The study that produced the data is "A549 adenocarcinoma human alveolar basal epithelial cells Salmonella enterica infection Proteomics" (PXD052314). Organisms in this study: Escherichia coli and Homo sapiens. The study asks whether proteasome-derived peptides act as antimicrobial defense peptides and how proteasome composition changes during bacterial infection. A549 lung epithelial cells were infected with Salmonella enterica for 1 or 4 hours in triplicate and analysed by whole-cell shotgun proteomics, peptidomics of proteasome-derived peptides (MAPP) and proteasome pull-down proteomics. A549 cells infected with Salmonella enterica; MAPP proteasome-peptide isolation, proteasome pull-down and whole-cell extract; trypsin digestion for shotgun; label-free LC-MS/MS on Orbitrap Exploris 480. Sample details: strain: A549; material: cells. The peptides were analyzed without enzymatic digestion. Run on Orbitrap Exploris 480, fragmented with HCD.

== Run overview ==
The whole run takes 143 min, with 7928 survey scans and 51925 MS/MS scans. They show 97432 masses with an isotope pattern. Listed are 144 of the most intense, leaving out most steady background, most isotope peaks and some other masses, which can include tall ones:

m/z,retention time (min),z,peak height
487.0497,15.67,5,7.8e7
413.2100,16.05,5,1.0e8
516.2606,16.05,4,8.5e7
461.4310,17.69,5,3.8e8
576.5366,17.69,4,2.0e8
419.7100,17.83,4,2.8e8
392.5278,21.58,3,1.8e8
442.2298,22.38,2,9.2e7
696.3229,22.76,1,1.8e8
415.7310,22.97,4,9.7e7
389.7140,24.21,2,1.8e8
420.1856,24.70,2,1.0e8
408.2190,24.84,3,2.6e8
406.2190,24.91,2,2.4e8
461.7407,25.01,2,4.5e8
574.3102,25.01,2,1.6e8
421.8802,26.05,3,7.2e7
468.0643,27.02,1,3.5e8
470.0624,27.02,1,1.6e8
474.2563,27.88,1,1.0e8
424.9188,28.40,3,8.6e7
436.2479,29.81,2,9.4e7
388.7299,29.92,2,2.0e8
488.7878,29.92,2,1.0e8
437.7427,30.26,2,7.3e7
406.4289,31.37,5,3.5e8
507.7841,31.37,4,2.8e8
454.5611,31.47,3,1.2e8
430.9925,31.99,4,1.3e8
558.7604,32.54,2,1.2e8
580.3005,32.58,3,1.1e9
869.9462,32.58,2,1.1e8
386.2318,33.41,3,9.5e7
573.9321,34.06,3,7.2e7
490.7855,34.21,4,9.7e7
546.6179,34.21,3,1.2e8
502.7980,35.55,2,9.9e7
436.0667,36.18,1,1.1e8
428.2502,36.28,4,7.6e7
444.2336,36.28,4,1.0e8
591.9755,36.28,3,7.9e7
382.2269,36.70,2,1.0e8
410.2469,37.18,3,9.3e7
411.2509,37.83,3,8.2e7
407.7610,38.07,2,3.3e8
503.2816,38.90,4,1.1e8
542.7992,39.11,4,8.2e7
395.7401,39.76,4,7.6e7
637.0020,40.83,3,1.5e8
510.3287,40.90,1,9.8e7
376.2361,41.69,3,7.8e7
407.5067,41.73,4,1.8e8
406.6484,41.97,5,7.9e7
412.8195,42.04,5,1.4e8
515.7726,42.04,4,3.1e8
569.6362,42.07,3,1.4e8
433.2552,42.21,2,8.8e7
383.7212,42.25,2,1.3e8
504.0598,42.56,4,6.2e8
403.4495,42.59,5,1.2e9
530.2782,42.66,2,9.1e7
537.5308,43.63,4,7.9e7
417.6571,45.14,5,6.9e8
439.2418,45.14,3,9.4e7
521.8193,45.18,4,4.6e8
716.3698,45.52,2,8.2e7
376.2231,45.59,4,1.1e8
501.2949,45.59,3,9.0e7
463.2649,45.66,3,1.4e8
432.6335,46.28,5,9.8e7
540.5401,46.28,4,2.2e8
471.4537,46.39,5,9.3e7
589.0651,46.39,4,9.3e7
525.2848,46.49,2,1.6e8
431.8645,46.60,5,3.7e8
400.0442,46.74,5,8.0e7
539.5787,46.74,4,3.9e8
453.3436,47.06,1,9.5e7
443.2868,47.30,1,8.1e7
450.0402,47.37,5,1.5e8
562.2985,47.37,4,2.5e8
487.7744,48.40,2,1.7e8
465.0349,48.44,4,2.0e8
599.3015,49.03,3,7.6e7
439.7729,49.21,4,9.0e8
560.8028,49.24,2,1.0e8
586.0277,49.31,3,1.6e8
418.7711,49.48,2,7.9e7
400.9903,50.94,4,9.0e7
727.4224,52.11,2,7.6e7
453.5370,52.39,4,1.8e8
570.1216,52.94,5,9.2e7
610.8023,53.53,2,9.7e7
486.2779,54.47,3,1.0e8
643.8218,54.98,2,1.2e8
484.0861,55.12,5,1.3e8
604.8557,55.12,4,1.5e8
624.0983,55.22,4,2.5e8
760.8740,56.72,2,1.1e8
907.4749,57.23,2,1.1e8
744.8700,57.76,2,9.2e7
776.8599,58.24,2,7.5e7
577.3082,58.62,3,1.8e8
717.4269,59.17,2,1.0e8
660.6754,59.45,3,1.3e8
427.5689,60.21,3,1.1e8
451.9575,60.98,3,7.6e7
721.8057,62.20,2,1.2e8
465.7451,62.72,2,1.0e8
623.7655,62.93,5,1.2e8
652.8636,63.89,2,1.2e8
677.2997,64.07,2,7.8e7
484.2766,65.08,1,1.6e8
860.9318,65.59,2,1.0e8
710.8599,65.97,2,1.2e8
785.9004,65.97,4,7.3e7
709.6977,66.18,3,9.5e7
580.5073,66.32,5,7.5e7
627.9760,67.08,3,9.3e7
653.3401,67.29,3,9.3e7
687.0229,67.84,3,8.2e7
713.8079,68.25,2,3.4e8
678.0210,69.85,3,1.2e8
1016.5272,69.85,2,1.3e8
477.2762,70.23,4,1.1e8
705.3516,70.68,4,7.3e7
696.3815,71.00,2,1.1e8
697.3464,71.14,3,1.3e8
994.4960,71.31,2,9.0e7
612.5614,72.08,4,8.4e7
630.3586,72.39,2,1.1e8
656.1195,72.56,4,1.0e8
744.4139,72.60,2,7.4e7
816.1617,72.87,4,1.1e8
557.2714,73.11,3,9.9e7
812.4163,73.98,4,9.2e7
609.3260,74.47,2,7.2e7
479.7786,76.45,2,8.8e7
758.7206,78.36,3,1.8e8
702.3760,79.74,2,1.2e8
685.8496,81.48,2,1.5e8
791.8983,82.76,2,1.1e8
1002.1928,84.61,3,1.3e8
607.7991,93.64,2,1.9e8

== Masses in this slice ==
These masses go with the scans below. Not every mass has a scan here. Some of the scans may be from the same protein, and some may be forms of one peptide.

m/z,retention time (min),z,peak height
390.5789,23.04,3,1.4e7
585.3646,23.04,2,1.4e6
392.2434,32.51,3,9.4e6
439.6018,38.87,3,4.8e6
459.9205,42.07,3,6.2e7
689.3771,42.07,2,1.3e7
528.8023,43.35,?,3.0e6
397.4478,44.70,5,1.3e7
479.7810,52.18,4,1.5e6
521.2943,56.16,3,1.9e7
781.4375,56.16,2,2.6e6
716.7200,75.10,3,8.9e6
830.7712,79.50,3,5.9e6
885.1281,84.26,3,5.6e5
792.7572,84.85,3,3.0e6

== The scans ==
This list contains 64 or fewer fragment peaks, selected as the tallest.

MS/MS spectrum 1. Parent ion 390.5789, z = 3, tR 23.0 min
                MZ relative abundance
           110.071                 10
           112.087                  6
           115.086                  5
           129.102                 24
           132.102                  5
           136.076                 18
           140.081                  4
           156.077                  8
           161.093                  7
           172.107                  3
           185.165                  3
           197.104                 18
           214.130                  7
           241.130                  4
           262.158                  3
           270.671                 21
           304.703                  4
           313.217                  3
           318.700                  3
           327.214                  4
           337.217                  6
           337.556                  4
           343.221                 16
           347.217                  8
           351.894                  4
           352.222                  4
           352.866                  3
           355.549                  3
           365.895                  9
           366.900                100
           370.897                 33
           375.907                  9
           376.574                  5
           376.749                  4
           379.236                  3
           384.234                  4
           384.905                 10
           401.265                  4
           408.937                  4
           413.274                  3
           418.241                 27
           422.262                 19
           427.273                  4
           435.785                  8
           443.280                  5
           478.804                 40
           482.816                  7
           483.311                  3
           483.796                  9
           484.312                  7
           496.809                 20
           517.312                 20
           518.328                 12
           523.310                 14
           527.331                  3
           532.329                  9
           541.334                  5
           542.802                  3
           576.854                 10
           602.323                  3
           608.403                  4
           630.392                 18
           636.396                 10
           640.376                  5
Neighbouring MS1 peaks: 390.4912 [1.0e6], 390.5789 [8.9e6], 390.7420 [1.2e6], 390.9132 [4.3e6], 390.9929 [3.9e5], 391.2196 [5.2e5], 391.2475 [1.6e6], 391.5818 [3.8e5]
Proposed peptide: GRIGRLVTRAA, 99%
What each peak is: y2+ 161.093; y4+ 418.241; y5+ 517.312; y6+ 630.392; y8++ 422.262; y9++ 478.804; b2+ 214.130; b3+ 327.214; b4+ 384.234; b5++ 270.671; b7++ 376.749; b8++ 427.273; b2-NH3+ 197.104; b5-NH3+ 523.310; b5-NH3++ 262.158; b6-NH3+ 636.396; b6-NH3++ 318.700; b9-NH3++ 496.809; b10-NH3++ 532.329; precursor-NH3+++ 384.905; immonium R-NH3 112.087

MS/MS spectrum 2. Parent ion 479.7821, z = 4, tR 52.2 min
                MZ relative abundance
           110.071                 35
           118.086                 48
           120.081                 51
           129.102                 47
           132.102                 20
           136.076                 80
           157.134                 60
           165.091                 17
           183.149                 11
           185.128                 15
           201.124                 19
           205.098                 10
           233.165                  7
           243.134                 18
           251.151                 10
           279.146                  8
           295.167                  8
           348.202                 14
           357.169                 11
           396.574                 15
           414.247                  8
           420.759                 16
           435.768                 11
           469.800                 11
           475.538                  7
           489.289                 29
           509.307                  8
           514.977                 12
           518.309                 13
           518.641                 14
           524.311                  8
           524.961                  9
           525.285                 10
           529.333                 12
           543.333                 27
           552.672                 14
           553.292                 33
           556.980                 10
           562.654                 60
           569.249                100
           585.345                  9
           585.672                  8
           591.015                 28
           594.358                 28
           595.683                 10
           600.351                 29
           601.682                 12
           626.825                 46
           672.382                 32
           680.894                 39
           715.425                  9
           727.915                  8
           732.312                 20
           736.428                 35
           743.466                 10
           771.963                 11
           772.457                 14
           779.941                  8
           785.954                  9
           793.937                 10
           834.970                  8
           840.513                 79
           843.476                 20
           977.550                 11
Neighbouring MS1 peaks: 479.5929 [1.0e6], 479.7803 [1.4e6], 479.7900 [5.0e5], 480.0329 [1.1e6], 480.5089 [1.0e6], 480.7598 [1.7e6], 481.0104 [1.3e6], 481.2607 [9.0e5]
Proposed peptide: IGRLVTRAAFNSGKVDIV, 99%
What each peak is: y1+ 118.086; y10++ 525.285; y17+++ 601.682; b9++ 469.800; b10++ 543.333; b11++ 600.351; b13++ 672.382; b14++ 736.428; b15+++ 524.311; b16++ 843.476; b16+++ 562.654; b14-NH3++ 727.915; b16-NH3++ 834.970; immonium F 120.081
Likely interfering peptide: RCPPDYPIHPPRVKLM, charge 4, m/z 480.51; its peaks: b3+ 357.169; b5+ 569.249; b6+ 732.312; y7+ 840.513

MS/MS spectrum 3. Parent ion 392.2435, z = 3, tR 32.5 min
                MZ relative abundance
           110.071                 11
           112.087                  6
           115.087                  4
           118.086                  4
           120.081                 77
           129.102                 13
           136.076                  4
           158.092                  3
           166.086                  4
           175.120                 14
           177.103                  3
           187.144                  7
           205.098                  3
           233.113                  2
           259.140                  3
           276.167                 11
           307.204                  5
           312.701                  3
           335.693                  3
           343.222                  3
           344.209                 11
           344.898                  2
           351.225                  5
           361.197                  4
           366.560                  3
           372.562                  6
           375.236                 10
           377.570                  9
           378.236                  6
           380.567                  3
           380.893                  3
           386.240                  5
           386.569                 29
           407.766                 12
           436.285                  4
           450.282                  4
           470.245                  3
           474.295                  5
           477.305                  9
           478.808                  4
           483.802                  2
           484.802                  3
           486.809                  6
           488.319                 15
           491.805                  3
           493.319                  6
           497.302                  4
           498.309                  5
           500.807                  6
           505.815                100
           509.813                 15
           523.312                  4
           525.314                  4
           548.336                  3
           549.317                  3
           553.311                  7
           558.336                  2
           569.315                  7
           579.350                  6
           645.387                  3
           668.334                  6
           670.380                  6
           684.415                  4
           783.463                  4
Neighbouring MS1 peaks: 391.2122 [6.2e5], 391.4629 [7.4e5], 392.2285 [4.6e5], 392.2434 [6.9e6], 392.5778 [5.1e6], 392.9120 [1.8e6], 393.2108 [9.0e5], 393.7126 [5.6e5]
Proposed peptide: FGRIGRLVTR, 99%
What each peak is: y1+ 175.120; y2+ 276.167; y3+ 375.236; y4+ 488.319; y6++ 351.225; y7++ 407.766; y9+++ 343.222; b2+ 205.098; b3+ 361.197; b6++ 344.209; b8++ 450.282; b9++ 500.807; y1-NH3+ 158.092; y2-NH3+ 259.140; y6-NH3+ 684.415; y8-NH3++ 477.305; y9-NH3++ 505.815; b6-NH3+ 670.380; b6-NH3++ 335.693; b7-NH3+ 783.463; b9-H2O++ 491.805; a2+ 177.103; precursor-H2O+++ 386.240; precursor-NH3+++ 386.569; immonium R-NH3 112.087; immonium F 120.081

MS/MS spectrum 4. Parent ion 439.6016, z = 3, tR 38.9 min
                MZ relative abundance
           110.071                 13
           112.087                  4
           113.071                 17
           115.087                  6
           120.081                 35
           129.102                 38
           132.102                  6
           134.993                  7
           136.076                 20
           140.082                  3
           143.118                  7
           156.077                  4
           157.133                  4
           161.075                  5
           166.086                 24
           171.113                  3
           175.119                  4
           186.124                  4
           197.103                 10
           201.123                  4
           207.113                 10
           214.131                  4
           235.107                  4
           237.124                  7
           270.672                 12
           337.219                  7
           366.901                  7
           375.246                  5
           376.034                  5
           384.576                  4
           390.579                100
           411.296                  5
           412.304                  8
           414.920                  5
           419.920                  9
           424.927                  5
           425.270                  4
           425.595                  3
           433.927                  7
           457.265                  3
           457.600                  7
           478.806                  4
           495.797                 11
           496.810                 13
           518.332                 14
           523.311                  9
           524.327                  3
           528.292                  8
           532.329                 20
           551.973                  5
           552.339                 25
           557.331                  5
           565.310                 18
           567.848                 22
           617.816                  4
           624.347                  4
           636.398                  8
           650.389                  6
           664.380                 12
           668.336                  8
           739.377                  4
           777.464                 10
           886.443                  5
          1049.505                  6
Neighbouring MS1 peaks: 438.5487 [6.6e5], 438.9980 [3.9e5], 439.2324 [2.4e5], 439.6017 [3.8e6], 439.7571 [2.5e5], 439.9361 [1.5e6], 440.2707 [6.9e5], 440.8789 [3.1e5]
Against scan 1, the neutral mass is about 147.07 Da heavier. Recurring here: scan 1's b2+ and b5++. Shifted by that mass, divided by the ion's charge: that scan's y4+ to 565.310 (y5+ here), y5+ to 664.380 (y6+ here), y6+ to 777.464 (y7+ here), y8++ to 495.797 (y9++ here), y9++ to 552.339 (y10++ here).
Proposed peptide: GRIGRLVTRAAF, 99%
What each peak is: y1+ 166.086; y2+ 237.124; y5+ 565.310; y6+ 664.380; y7+ 777.464; y9++ 495.797; y10++ 552.339; b2+ 214.131; b5++ 270.672; b2-NH3+ 197.103; b5-NH3+ 523.311; b6-NH3+ 636.398; b9-NH3++ 496.810; b10-NH3++ 532.329; b11-NH3++ 567.848; precursor-NH3+++ 433.927; immonium R-NH3 112.087; immonium F 120.081
Likely interfering peptide: GMAYTGKYFDKASYR, charge 4, m/z 440.21; its peaks: y1+ 175.119; y5+ 624.347; y6+ 739.377; y7+ 886.443; y8+ 1049.505

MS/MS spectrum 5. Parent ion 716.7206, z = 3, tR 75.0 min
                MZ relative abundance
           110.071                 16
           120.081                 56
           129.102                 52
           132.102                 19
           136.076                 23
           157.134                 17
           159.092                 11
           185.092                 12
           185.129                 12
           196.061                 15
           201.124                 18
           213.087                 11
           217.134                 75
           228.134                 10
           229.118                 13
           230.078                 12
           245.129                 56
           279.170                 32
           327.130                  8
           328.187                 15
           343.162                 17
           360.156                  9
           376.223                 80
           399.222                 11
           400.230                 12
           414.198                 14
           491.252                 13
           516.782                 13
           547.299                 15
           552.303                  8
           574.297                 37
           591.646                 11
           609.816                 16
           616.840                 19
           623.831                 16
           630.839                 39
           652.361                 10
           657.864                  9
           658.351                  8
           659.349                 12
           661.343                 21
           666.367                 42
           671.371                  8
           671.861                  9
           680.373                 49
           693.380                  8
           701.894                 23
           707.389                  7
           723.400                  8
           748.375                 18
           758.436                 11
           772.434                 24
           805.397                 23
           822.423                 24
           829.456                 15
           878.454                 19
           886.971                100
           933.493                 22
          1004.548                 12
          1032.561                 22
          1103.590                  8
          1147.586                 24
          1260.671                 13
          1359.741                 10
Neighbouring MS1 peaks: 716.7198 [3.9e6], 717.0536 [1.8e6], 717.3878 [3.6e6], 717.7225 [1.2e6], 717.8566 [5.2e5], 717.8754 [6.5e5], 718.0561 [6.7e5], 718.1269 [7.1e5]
Proposed peptide: TRAAFNSGKVDIVAINDPFI, 99%
What each peak is: y1+ 132.102; y2+ 279.170; y3+ 376.223; y4+ 491.252; b4+ 400.230; b5+ 547.299; b6+ 661.343; b7+ 748.375; b8+ 805.397; b9+ 933.493; b10+ 1032.561; b10++ 516.782; b11+ 1147.586; b11++ 574.297; b12+ 1260.671; b12++ 630.839; b13+ 1359.741; b13++ 680.373; b15++ 772.434; b16++ 829.456; b17++ 886.971; b13-H2O++ 671.371; b13-NH3++ 671.861; b17-NH3++ 878.454; internal AI-CO 157.134; internal DP-CO 185.092; internal AI 185.129; internal DI-CO 201.124; internal DP 213.087; internal PF-CO 217.134; internal IN 228.134; internal DI 229.118; internal ND 230.078; internal PF 245.129; internal NDP 327.130; internal VDI 328.187; internal IND 343.162; internal DPF 360.156; internal DIVA 399.222; internal AIND 414.198; immonium F 120.081

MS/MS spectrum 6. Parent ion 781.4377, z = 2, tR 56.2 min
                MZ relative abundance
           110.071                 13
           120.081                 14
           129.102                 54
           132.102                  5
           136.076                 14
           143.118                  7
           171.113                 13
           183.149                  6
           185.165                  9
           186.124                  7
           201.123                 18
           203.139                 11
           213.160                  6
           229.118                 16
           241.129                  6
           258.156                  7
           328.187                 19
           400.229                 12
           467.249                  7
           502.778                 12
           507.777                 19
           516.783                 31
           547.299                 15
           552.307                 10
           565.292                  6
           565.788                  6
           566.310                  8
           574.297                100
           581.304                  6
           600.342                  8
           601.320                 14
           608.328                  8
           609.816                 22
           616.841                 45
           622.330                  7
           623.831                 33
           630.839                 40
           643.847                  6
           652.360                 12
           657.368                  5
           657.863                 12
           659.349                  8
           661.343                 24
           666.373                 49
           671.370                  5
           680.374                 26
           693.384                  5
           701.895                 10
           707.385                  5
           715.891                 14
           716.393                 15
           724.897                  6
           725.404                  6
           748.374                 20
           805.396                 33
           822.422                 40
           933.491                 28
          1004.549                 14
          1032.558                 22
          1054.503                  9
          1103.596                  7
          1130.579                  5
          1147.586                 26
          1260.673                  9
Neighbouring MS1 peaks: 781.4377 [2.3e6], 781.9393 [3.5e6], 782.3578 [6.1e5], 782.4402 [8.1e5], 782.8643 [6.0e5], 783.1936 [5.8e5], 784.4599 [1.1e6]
Against scan 5, the neutral mass is about 586.28 Da lighter. Shared peaks include that scan's b10+, b10++, b11+, b11++, b12+, b12++, b13++ and y1+.
Proposed peptide: TRAAFNSGKVDIVAI, 99%
What each peak is: y1+ 132.102; y2+ 203.139; b2+ 258.156; b4+ 400.229; b5+ 547.299; b6+ 661.343; b7+ 748.374; b8+ 805.396; b9+ 933.491; b9++ 467.249; b10+ 1032.558; b10++ 516.783; b11+ 1147.586; b11++ 574.297; b12+ 1260.673; b12++ 630.839; b13++ 680.374; b14++ 715.891; b2-NH3+ 241.129; b10-H2O++ 507.777; b11-H2O++ 565.292; b11-NH3++ 565.788; b12-NH3++ 622.330; b13-H2O++ 671.370; b14-NH3++ 707.385; internal VA-CO 143.118; internal VA 171.113; internal IV-CO 185.165; internal GK 186.124; internal DI-CO 201.123; internal IV 213.160; internal DI 229.118; internal VDI 328.187; immonium F 120.081; b14++ isotope 716.393

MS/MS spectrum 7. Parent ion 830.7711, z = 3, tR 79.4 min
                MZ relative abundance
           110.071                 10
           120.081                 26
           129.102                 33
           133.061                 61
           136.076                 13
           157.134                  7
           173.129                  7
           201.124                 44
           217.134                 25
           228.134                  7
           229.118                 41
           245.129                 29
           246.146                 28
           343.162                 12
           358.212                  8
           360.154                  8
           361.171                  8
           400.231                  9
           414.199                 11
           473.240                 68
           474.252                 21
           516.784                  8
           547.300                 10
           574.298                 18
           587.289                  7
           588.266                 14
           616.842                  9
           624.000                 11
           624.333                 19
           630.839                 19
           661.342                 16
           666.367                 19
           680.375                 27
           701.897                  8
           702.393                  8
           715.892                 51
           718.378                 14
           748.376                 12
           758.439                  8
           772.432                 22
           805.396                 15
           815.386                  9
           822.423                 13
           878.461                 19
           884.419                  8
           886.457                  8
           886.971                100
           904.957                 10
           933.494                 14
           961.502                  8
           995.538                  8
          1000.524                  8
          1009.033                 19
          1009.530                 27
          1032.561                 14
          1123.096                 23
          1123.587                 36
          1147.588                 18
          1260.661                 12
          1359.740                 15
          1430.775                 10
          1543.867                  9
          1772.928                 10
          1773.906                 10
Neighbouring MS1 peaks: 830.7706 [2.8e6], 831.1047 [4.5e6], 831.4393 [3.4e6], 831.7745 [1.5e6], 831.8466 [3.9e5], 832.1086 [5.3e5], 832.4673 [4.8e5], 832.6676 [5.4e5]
Against scan 5, this peptide measures about 342.15 Da heavier. The peaks in common include scan 5's b11+, b11++, b12+, b12++, b13+, b13++, b15++ and b17++. Shifted by that mass: scan 5's y1+ to 474.252 (y4+ here), y3+ to 718.378 (y6+ here).
Proposed peptide: TRAAFNSGKVDIVAINDPFIDLN, 99%
What each peak is: y1+ 133.061; y2+ 246.146; y3+ 361.171; y4+ 474.252; y6+ 718.378; b4+ 400.231; b5+ 547.300; b6+ 661.342; b7+ 748.376; b8+ 805.396; b9+ 933.494; b10+ 1032.561; b10++ 516.784; b11+ 1147.588; b11++ 574.298; b12+ 1260.661; b12++ 630.839; b13+ 1359.740; b13++ 680.375; b14+ 1430.775; b14++ 715.892; b15+ 1543.867; b15++ 772.432; b17+ 1772.928; b17++ 886.971; b19++ 1009.033; b21++ 1123.096; y2-H2O+ 228.134; y2-NH3+ 229.118; y3-H2O+ 343.162; b17-NH3++ 878.461; b19-NH3++ 1000.524; internal PF-CO 217.134; internal PF 245.129; internal PFI 358.212; internal DPF 360.154; internal AIND 414.199; internal DPFI 473.240; immonium F 120.081; b19++ isotope 1009.530

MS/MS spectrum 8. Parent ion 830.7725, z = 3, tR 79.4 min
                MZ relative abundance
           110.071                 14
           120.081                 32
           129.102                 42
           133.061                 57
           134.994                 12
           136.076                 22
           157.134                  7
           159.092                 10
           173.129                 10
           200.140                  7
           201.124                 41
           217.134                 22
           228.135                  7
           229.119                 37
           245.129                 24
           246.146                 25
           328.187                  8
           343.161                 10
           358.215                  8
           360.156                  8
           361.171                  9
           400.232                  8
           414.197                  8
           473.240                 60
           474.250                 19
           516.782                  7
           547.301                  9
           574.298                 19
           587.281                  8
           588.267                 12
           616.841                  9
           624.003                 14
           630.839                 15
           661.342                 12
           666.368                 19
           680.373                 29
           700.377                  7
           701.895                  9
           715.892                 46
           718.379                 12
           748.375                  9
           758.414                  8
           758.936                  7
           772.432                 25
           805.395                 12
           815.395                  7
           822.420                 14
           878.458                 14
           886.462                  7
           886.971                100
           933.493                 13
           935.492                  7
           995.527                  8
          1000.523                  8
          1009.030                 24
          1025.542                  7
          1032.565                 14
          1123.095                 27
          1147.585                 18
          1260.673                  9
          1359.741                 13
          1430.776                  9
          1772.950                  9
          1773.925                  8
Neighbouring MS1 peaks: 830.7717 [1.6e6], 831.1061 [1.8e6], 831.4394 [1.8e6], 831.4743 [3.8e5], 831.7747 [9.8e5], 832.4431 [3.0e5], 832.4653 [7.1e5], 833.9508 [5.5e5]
Same precursor as scan 7 and at about the same time. Shared peaks include that scan's b15++, b17++, b19++, b21++, y1+, y2+, y3+ and y6+.
Proposed peptide: TRAAFNSGKVDIVAINDPFIDLN, 99%
What each peak is: y1+ 133.061; y2+ 246.146; y3+ 361.171; y6+ 718.379; b4+ 400.232; b5+ 547.301; b6+ 661.342; b7+ 748.375; b8+ 805.395; b9+ 933.493; b10+ 1032.565; b10++ 516.782; b11+ 1147.585; b11++ 574.298; b12+ 1260.673; b12++ 630.839; b13+ 1359.741; b13++ 680.373; b14+ 1430.776; b14++ 715.892; b15++ 772.432; b17++ 886.971; b18++ 935.492; b19++ 1009.030; b21++ 1123.095; y2-H2O+ 228.135; y2-NH3+ 229.119; y3-H2O+ 343.161; y7-H2O+ 815.395; b17-NH3++ 878.458; b19-NH3++ 1000.523; internal PF-CO 217.134; internal PF 245.129; internal VDI 328.187; internal PFI 358.215; internal DPF 360.156; internal AIND 414.197; internal DPFI 473.240; immonium F 120.081

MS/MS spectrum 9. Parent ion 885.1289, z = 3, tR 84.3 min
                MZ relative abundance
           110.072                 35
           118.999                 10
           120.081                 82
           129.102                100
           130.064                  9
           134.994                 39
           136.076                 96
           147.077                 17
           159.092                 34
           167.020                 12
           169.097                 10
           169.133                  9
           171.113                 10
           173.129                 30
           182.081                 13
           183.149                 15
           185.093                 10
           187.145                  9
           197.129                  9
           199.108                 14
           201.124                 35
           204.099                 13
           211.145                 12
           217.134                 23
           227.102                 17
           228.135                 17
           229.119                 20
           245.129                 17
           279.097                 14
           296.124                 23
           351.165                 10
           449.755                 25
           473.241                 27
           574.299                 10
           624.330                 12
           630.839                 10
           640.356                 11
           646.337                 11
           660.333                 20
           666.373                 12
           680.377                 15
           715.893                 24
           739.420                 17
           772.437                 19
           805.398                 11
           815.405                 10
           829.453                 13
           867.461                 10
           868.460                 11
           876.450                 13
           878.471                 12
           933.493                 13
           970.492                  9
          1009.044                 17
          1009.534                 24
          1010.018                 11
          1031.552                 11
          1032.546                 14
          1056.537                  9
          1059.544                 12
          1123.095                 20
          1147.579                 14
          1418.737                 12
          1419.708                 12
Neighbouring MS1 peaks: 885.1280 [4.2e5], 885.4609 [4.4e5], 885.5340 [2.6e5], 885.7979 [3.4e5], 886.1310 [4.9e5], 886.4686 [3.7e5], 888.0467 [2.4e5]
Relative to scan 8, this peptide measures about 163.07 Da heavier. Shared peaks include scan 8's b11+, b11++, b12++, b13++, b14++, b15++, b19++ and b21++. Shifted by that mass: that scan's y1+ to 296.124 (y2+ here).
Proposed peptide: TRAAFNSGKVDIVAINDPFIDLNY, 99%
What each peak is: y1+ 182.081; y2+ 296.124; b8+ 805.398; b9+ 933.493; b10+ 1032.546; b11+ 1147.579; b11++ 574.299; b12++ 630.839; b13++ 680.377; b14++ 715.893; b15++ 772.437; b16++ 829.453; b19++ 1009.044; b21++ 1123.095; y2-NH3+ 279.097; b17-NH3++ 878.471; internal DPFI 473.241; immonium F 120.081; immonium Y 136.076

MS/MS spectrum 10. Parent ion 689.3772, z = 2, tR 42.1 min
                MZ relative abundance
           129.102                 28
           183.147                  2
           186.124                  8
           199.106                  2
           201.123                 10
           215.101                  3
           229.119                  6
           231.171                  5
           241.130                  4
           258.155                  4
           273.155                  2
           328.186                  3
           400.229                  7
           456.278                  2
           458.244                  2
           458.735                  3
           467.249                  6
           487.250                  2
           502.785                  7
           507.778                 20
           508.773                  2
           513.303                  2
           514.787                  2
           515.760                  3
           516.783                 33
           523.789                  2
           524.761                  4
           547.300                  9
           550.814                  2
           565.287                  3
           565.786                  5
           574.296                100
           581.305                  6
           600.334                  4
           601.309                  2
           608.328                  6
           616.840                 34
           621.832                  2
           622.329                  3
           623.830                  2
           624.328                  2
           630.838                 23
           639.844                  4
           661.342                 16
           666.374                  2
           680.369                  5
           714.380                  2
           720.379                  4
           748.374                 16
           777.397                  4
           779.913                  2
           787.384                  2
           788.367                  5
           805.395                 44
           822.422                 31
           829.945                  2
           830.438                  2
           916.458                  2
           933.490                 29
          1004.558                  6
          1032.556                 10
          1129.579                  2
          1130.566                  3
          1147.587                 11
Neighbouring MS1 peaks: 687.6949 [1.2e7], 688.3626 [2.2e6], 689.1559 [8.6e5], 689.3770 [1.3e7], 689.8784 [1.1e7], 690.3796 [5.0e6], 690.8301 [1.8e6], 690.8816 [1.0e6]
Compared with scan 6, the neutral mass is about 184.12 Da lighter. Shared peaks include scan 6's b8+, b9+, b9++, b10+, b10++, b11+, b11++ and b12++.
Proposed peptide: TRAAFNSGKVDIV, 99%
What each peak is: y2+ 231.171; b2+ 258.155; b4+ 400.229; b5+ 547.300; b6+ 661.342; b7+ 748.374; b8+ 805.395; b9+ 933.490; b9++ 467.249; b10+ 1032.556; b10++ 516.783; b11+ 1147.587; b11++ 574.296; b12++ 630.838; y3-H2O+ 328.186; b2-NH3+ 241.130; b8-H2O+ 787.384; b8-NH3+ 788.367; b9-NH3+ 916.458; b9-H2O++ 458.244; b9-NH3++ 458.735; b10-H2O++ 507.778; b11-H2O+ 1129.579; b11-NH3+ 1130.566; b11-H2O++ 565.287; b11-NH3++ 565.786; b12-H2O++ 621.832; b12-NH3++ 622.329; a7+ 720.379; a8+ 777.397; a10+ 1004.558; precursor-H2O++ 680.369; internal GK 186.124; internal DI-CO 201.123; internal VD 215.101; internal DI 229.119; internal SGK 273.155

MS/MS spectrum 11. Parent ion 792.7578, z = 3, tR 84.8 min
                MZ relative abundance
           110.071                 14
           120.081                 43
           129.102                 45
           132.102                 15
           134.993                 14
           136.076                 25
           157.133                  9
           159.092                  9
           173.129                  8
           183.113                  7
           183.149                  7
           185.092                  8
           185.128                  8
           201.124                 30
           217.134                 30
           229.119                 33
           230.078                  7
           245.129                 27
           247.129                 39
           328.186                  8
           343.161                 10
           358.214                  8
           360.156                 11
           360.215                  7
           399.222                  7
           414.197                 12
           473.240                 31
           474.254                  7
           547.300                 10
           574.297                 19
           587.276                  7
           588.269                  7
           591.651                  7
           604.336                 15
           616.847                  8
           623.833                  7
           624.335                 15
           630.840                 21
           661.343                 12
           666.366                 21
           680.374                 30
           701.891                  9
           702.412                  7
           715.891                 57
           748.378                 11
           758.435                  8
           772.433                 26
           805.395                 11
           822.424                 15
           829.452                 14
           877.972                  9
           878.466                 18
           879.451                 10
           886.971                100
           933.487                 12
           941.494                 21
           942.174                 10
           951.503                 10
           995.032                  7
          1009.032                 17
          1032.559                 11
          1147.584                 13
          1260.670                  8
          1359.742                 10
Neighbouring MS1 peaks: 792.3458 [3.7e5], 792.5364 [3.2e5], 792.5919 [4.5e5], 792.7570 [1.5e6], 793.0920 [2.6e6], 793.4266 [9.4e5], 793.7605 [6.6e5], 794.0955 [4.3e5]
Compared with scan 7, the neutral mass is about 114.04 Da lighter. The peaks in common include scan 7's b12+, b12++, b13+, b13++, b14++, b15++, b17++ and b19++. Moved by the same mass: scan 7's y2+ to 132.102 (y1+ here), y3+ to 247.129 (y2+ here), y4+ to 360.215 (y3+ here), y6+ to 604.336 (y5+ here).
Proposed peptide: TRAAFNSGKVDIVAINDPFIDL, 99%
What each peak is: y1+ 132.102; y2+ 247.129; y3+ 360.215; y5+ 604.336; b5+ 547.300; b6+ 661.343; b7+ 748.378; b8+ 805.395; b9+ 933.487; b10+ 1032.559; b11+ 1147.584; b11++ 574.297; b12+ 1260.670; b12++ 630.840; b13+ 1359.742; b13++ 680.374; b14++ 715.891; b15++ 772.433; b16++ 829.452; b17++ 886.971; b19++ 1009.032; y2-H2O+ 229.119; b17-H2O++ 877.972; internal AI-CO 157.133; internal AI 185.128; internal PF-CO 217.134; internal ND 230.078; internal PF 245.129; internal VDI 328.186; internal IND 343.161; internal PFI 358.214; internal DPF 360.156; internal DIVA 399.222; internal AIND 414.197; internal DPFI 473.240; immonium F 120.081; b17-H2O++ isotope 878.466

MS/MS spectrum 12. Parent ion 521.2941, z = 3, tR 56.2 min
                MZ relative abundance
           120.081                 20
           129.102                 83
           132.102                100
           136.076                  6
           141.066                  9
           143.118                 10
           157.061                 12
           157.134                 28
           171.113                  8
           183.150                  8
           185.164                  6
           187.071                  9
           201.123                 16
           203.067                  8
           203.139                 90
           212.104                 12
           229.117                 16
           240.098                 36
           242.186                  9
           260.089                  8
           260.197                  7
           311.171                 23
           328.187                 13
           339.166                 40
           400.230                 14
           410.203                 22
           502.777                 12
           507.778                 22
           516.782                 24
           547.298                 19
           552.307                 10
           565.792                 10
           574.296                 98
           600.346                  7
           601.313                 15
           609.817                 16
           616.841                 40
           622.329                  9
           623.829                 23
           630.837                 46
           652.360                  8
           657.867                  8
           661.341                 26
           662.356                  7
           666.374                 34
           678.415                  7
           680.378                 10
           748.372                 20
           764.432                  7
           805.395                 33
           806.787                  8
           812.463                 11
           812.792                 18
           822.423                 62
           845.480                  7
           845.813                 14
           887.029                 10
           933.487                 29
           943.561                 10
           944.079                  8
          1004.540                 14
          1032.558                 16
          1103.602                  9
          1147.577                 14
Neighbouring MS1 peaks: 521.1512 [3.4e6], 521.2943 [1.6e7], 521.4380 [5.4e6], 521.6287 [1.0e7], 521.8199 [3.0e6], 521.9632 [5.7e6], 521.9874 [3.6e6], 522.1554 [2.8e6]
The same neutral mass as scan 6, at another charge and at about the same time. Recurring here: that scan's b10+, b10++, b11+, b11++, b12++, b13++, y1+ and y2+.
Proposed peptide: TRAAFNSGKVDIVAI, 99%
What each peak is: y1+ 132.102; y2+ 203.139; b4+ 400.230; b5+ 547.298; b6+ 661.341; b7+ 748.372; b8+ 805.395; b9+ 933.487; b10+ 1032.558; b10++ 516.782; b11+ 1147.577; b11++ 574.296; b12++ 630.837; b13++ 680.378; b10-H2O++ 507.778; b12-NH3++ 622.329; internal VA-CO 143.118; internal VA 171.113; internal DI-CO 201.123; internal DI 229.117; internal VDI 328.187; immonium F 120.081

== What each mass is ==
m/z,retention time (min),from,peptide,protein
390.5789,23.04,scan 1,GRIGRLVTRAA,GAPDH
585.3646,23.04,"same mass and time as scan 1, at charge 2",GRIGRLVTRAA,GAPDH
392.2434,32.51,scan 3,FGRIGRLVTR,GAPDH
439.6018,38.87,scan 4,GRIGRLVTRAAF,GAPDH
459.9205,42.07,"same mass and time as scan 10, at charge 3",TRAAFNSGKVDIV,GAPDH
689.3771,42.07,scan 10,TRAAFNSGKVDIV,GAPDH
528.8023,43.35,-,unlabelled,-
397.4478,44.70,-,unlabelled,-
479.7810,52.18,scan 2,IGRLVTRAAFNSGKVDIV,GAPDH
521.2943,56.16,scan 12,TRAAFNSGKVDIVAI,GAPDH
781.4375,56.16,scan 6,TRAAFNSGKVDIVAI,GAPDH
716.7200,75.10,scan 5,TRAAFNSGKVDIVAINDPFI,GAPDH
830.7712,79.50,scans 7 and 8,TRAAFNSGKVDIVAINDPFIDLN,GAPDH
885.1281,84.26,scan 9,TRAAFNSGKVDIVAINDPFIDLNY,GAPDH
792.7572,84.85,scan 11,TRAAFNSGKVDIVAINDPFIDL,GAPDH

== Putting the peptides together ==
- Scans 1, 2, 3, 4, 5, 6, 7, 8, 9, 10, 11 and 12: 10 peptides of Glyceraldehyde-3-phosphate dehydrogenase (GAPDH, P04406). These scans cover residues 11-42 of its 335 residues.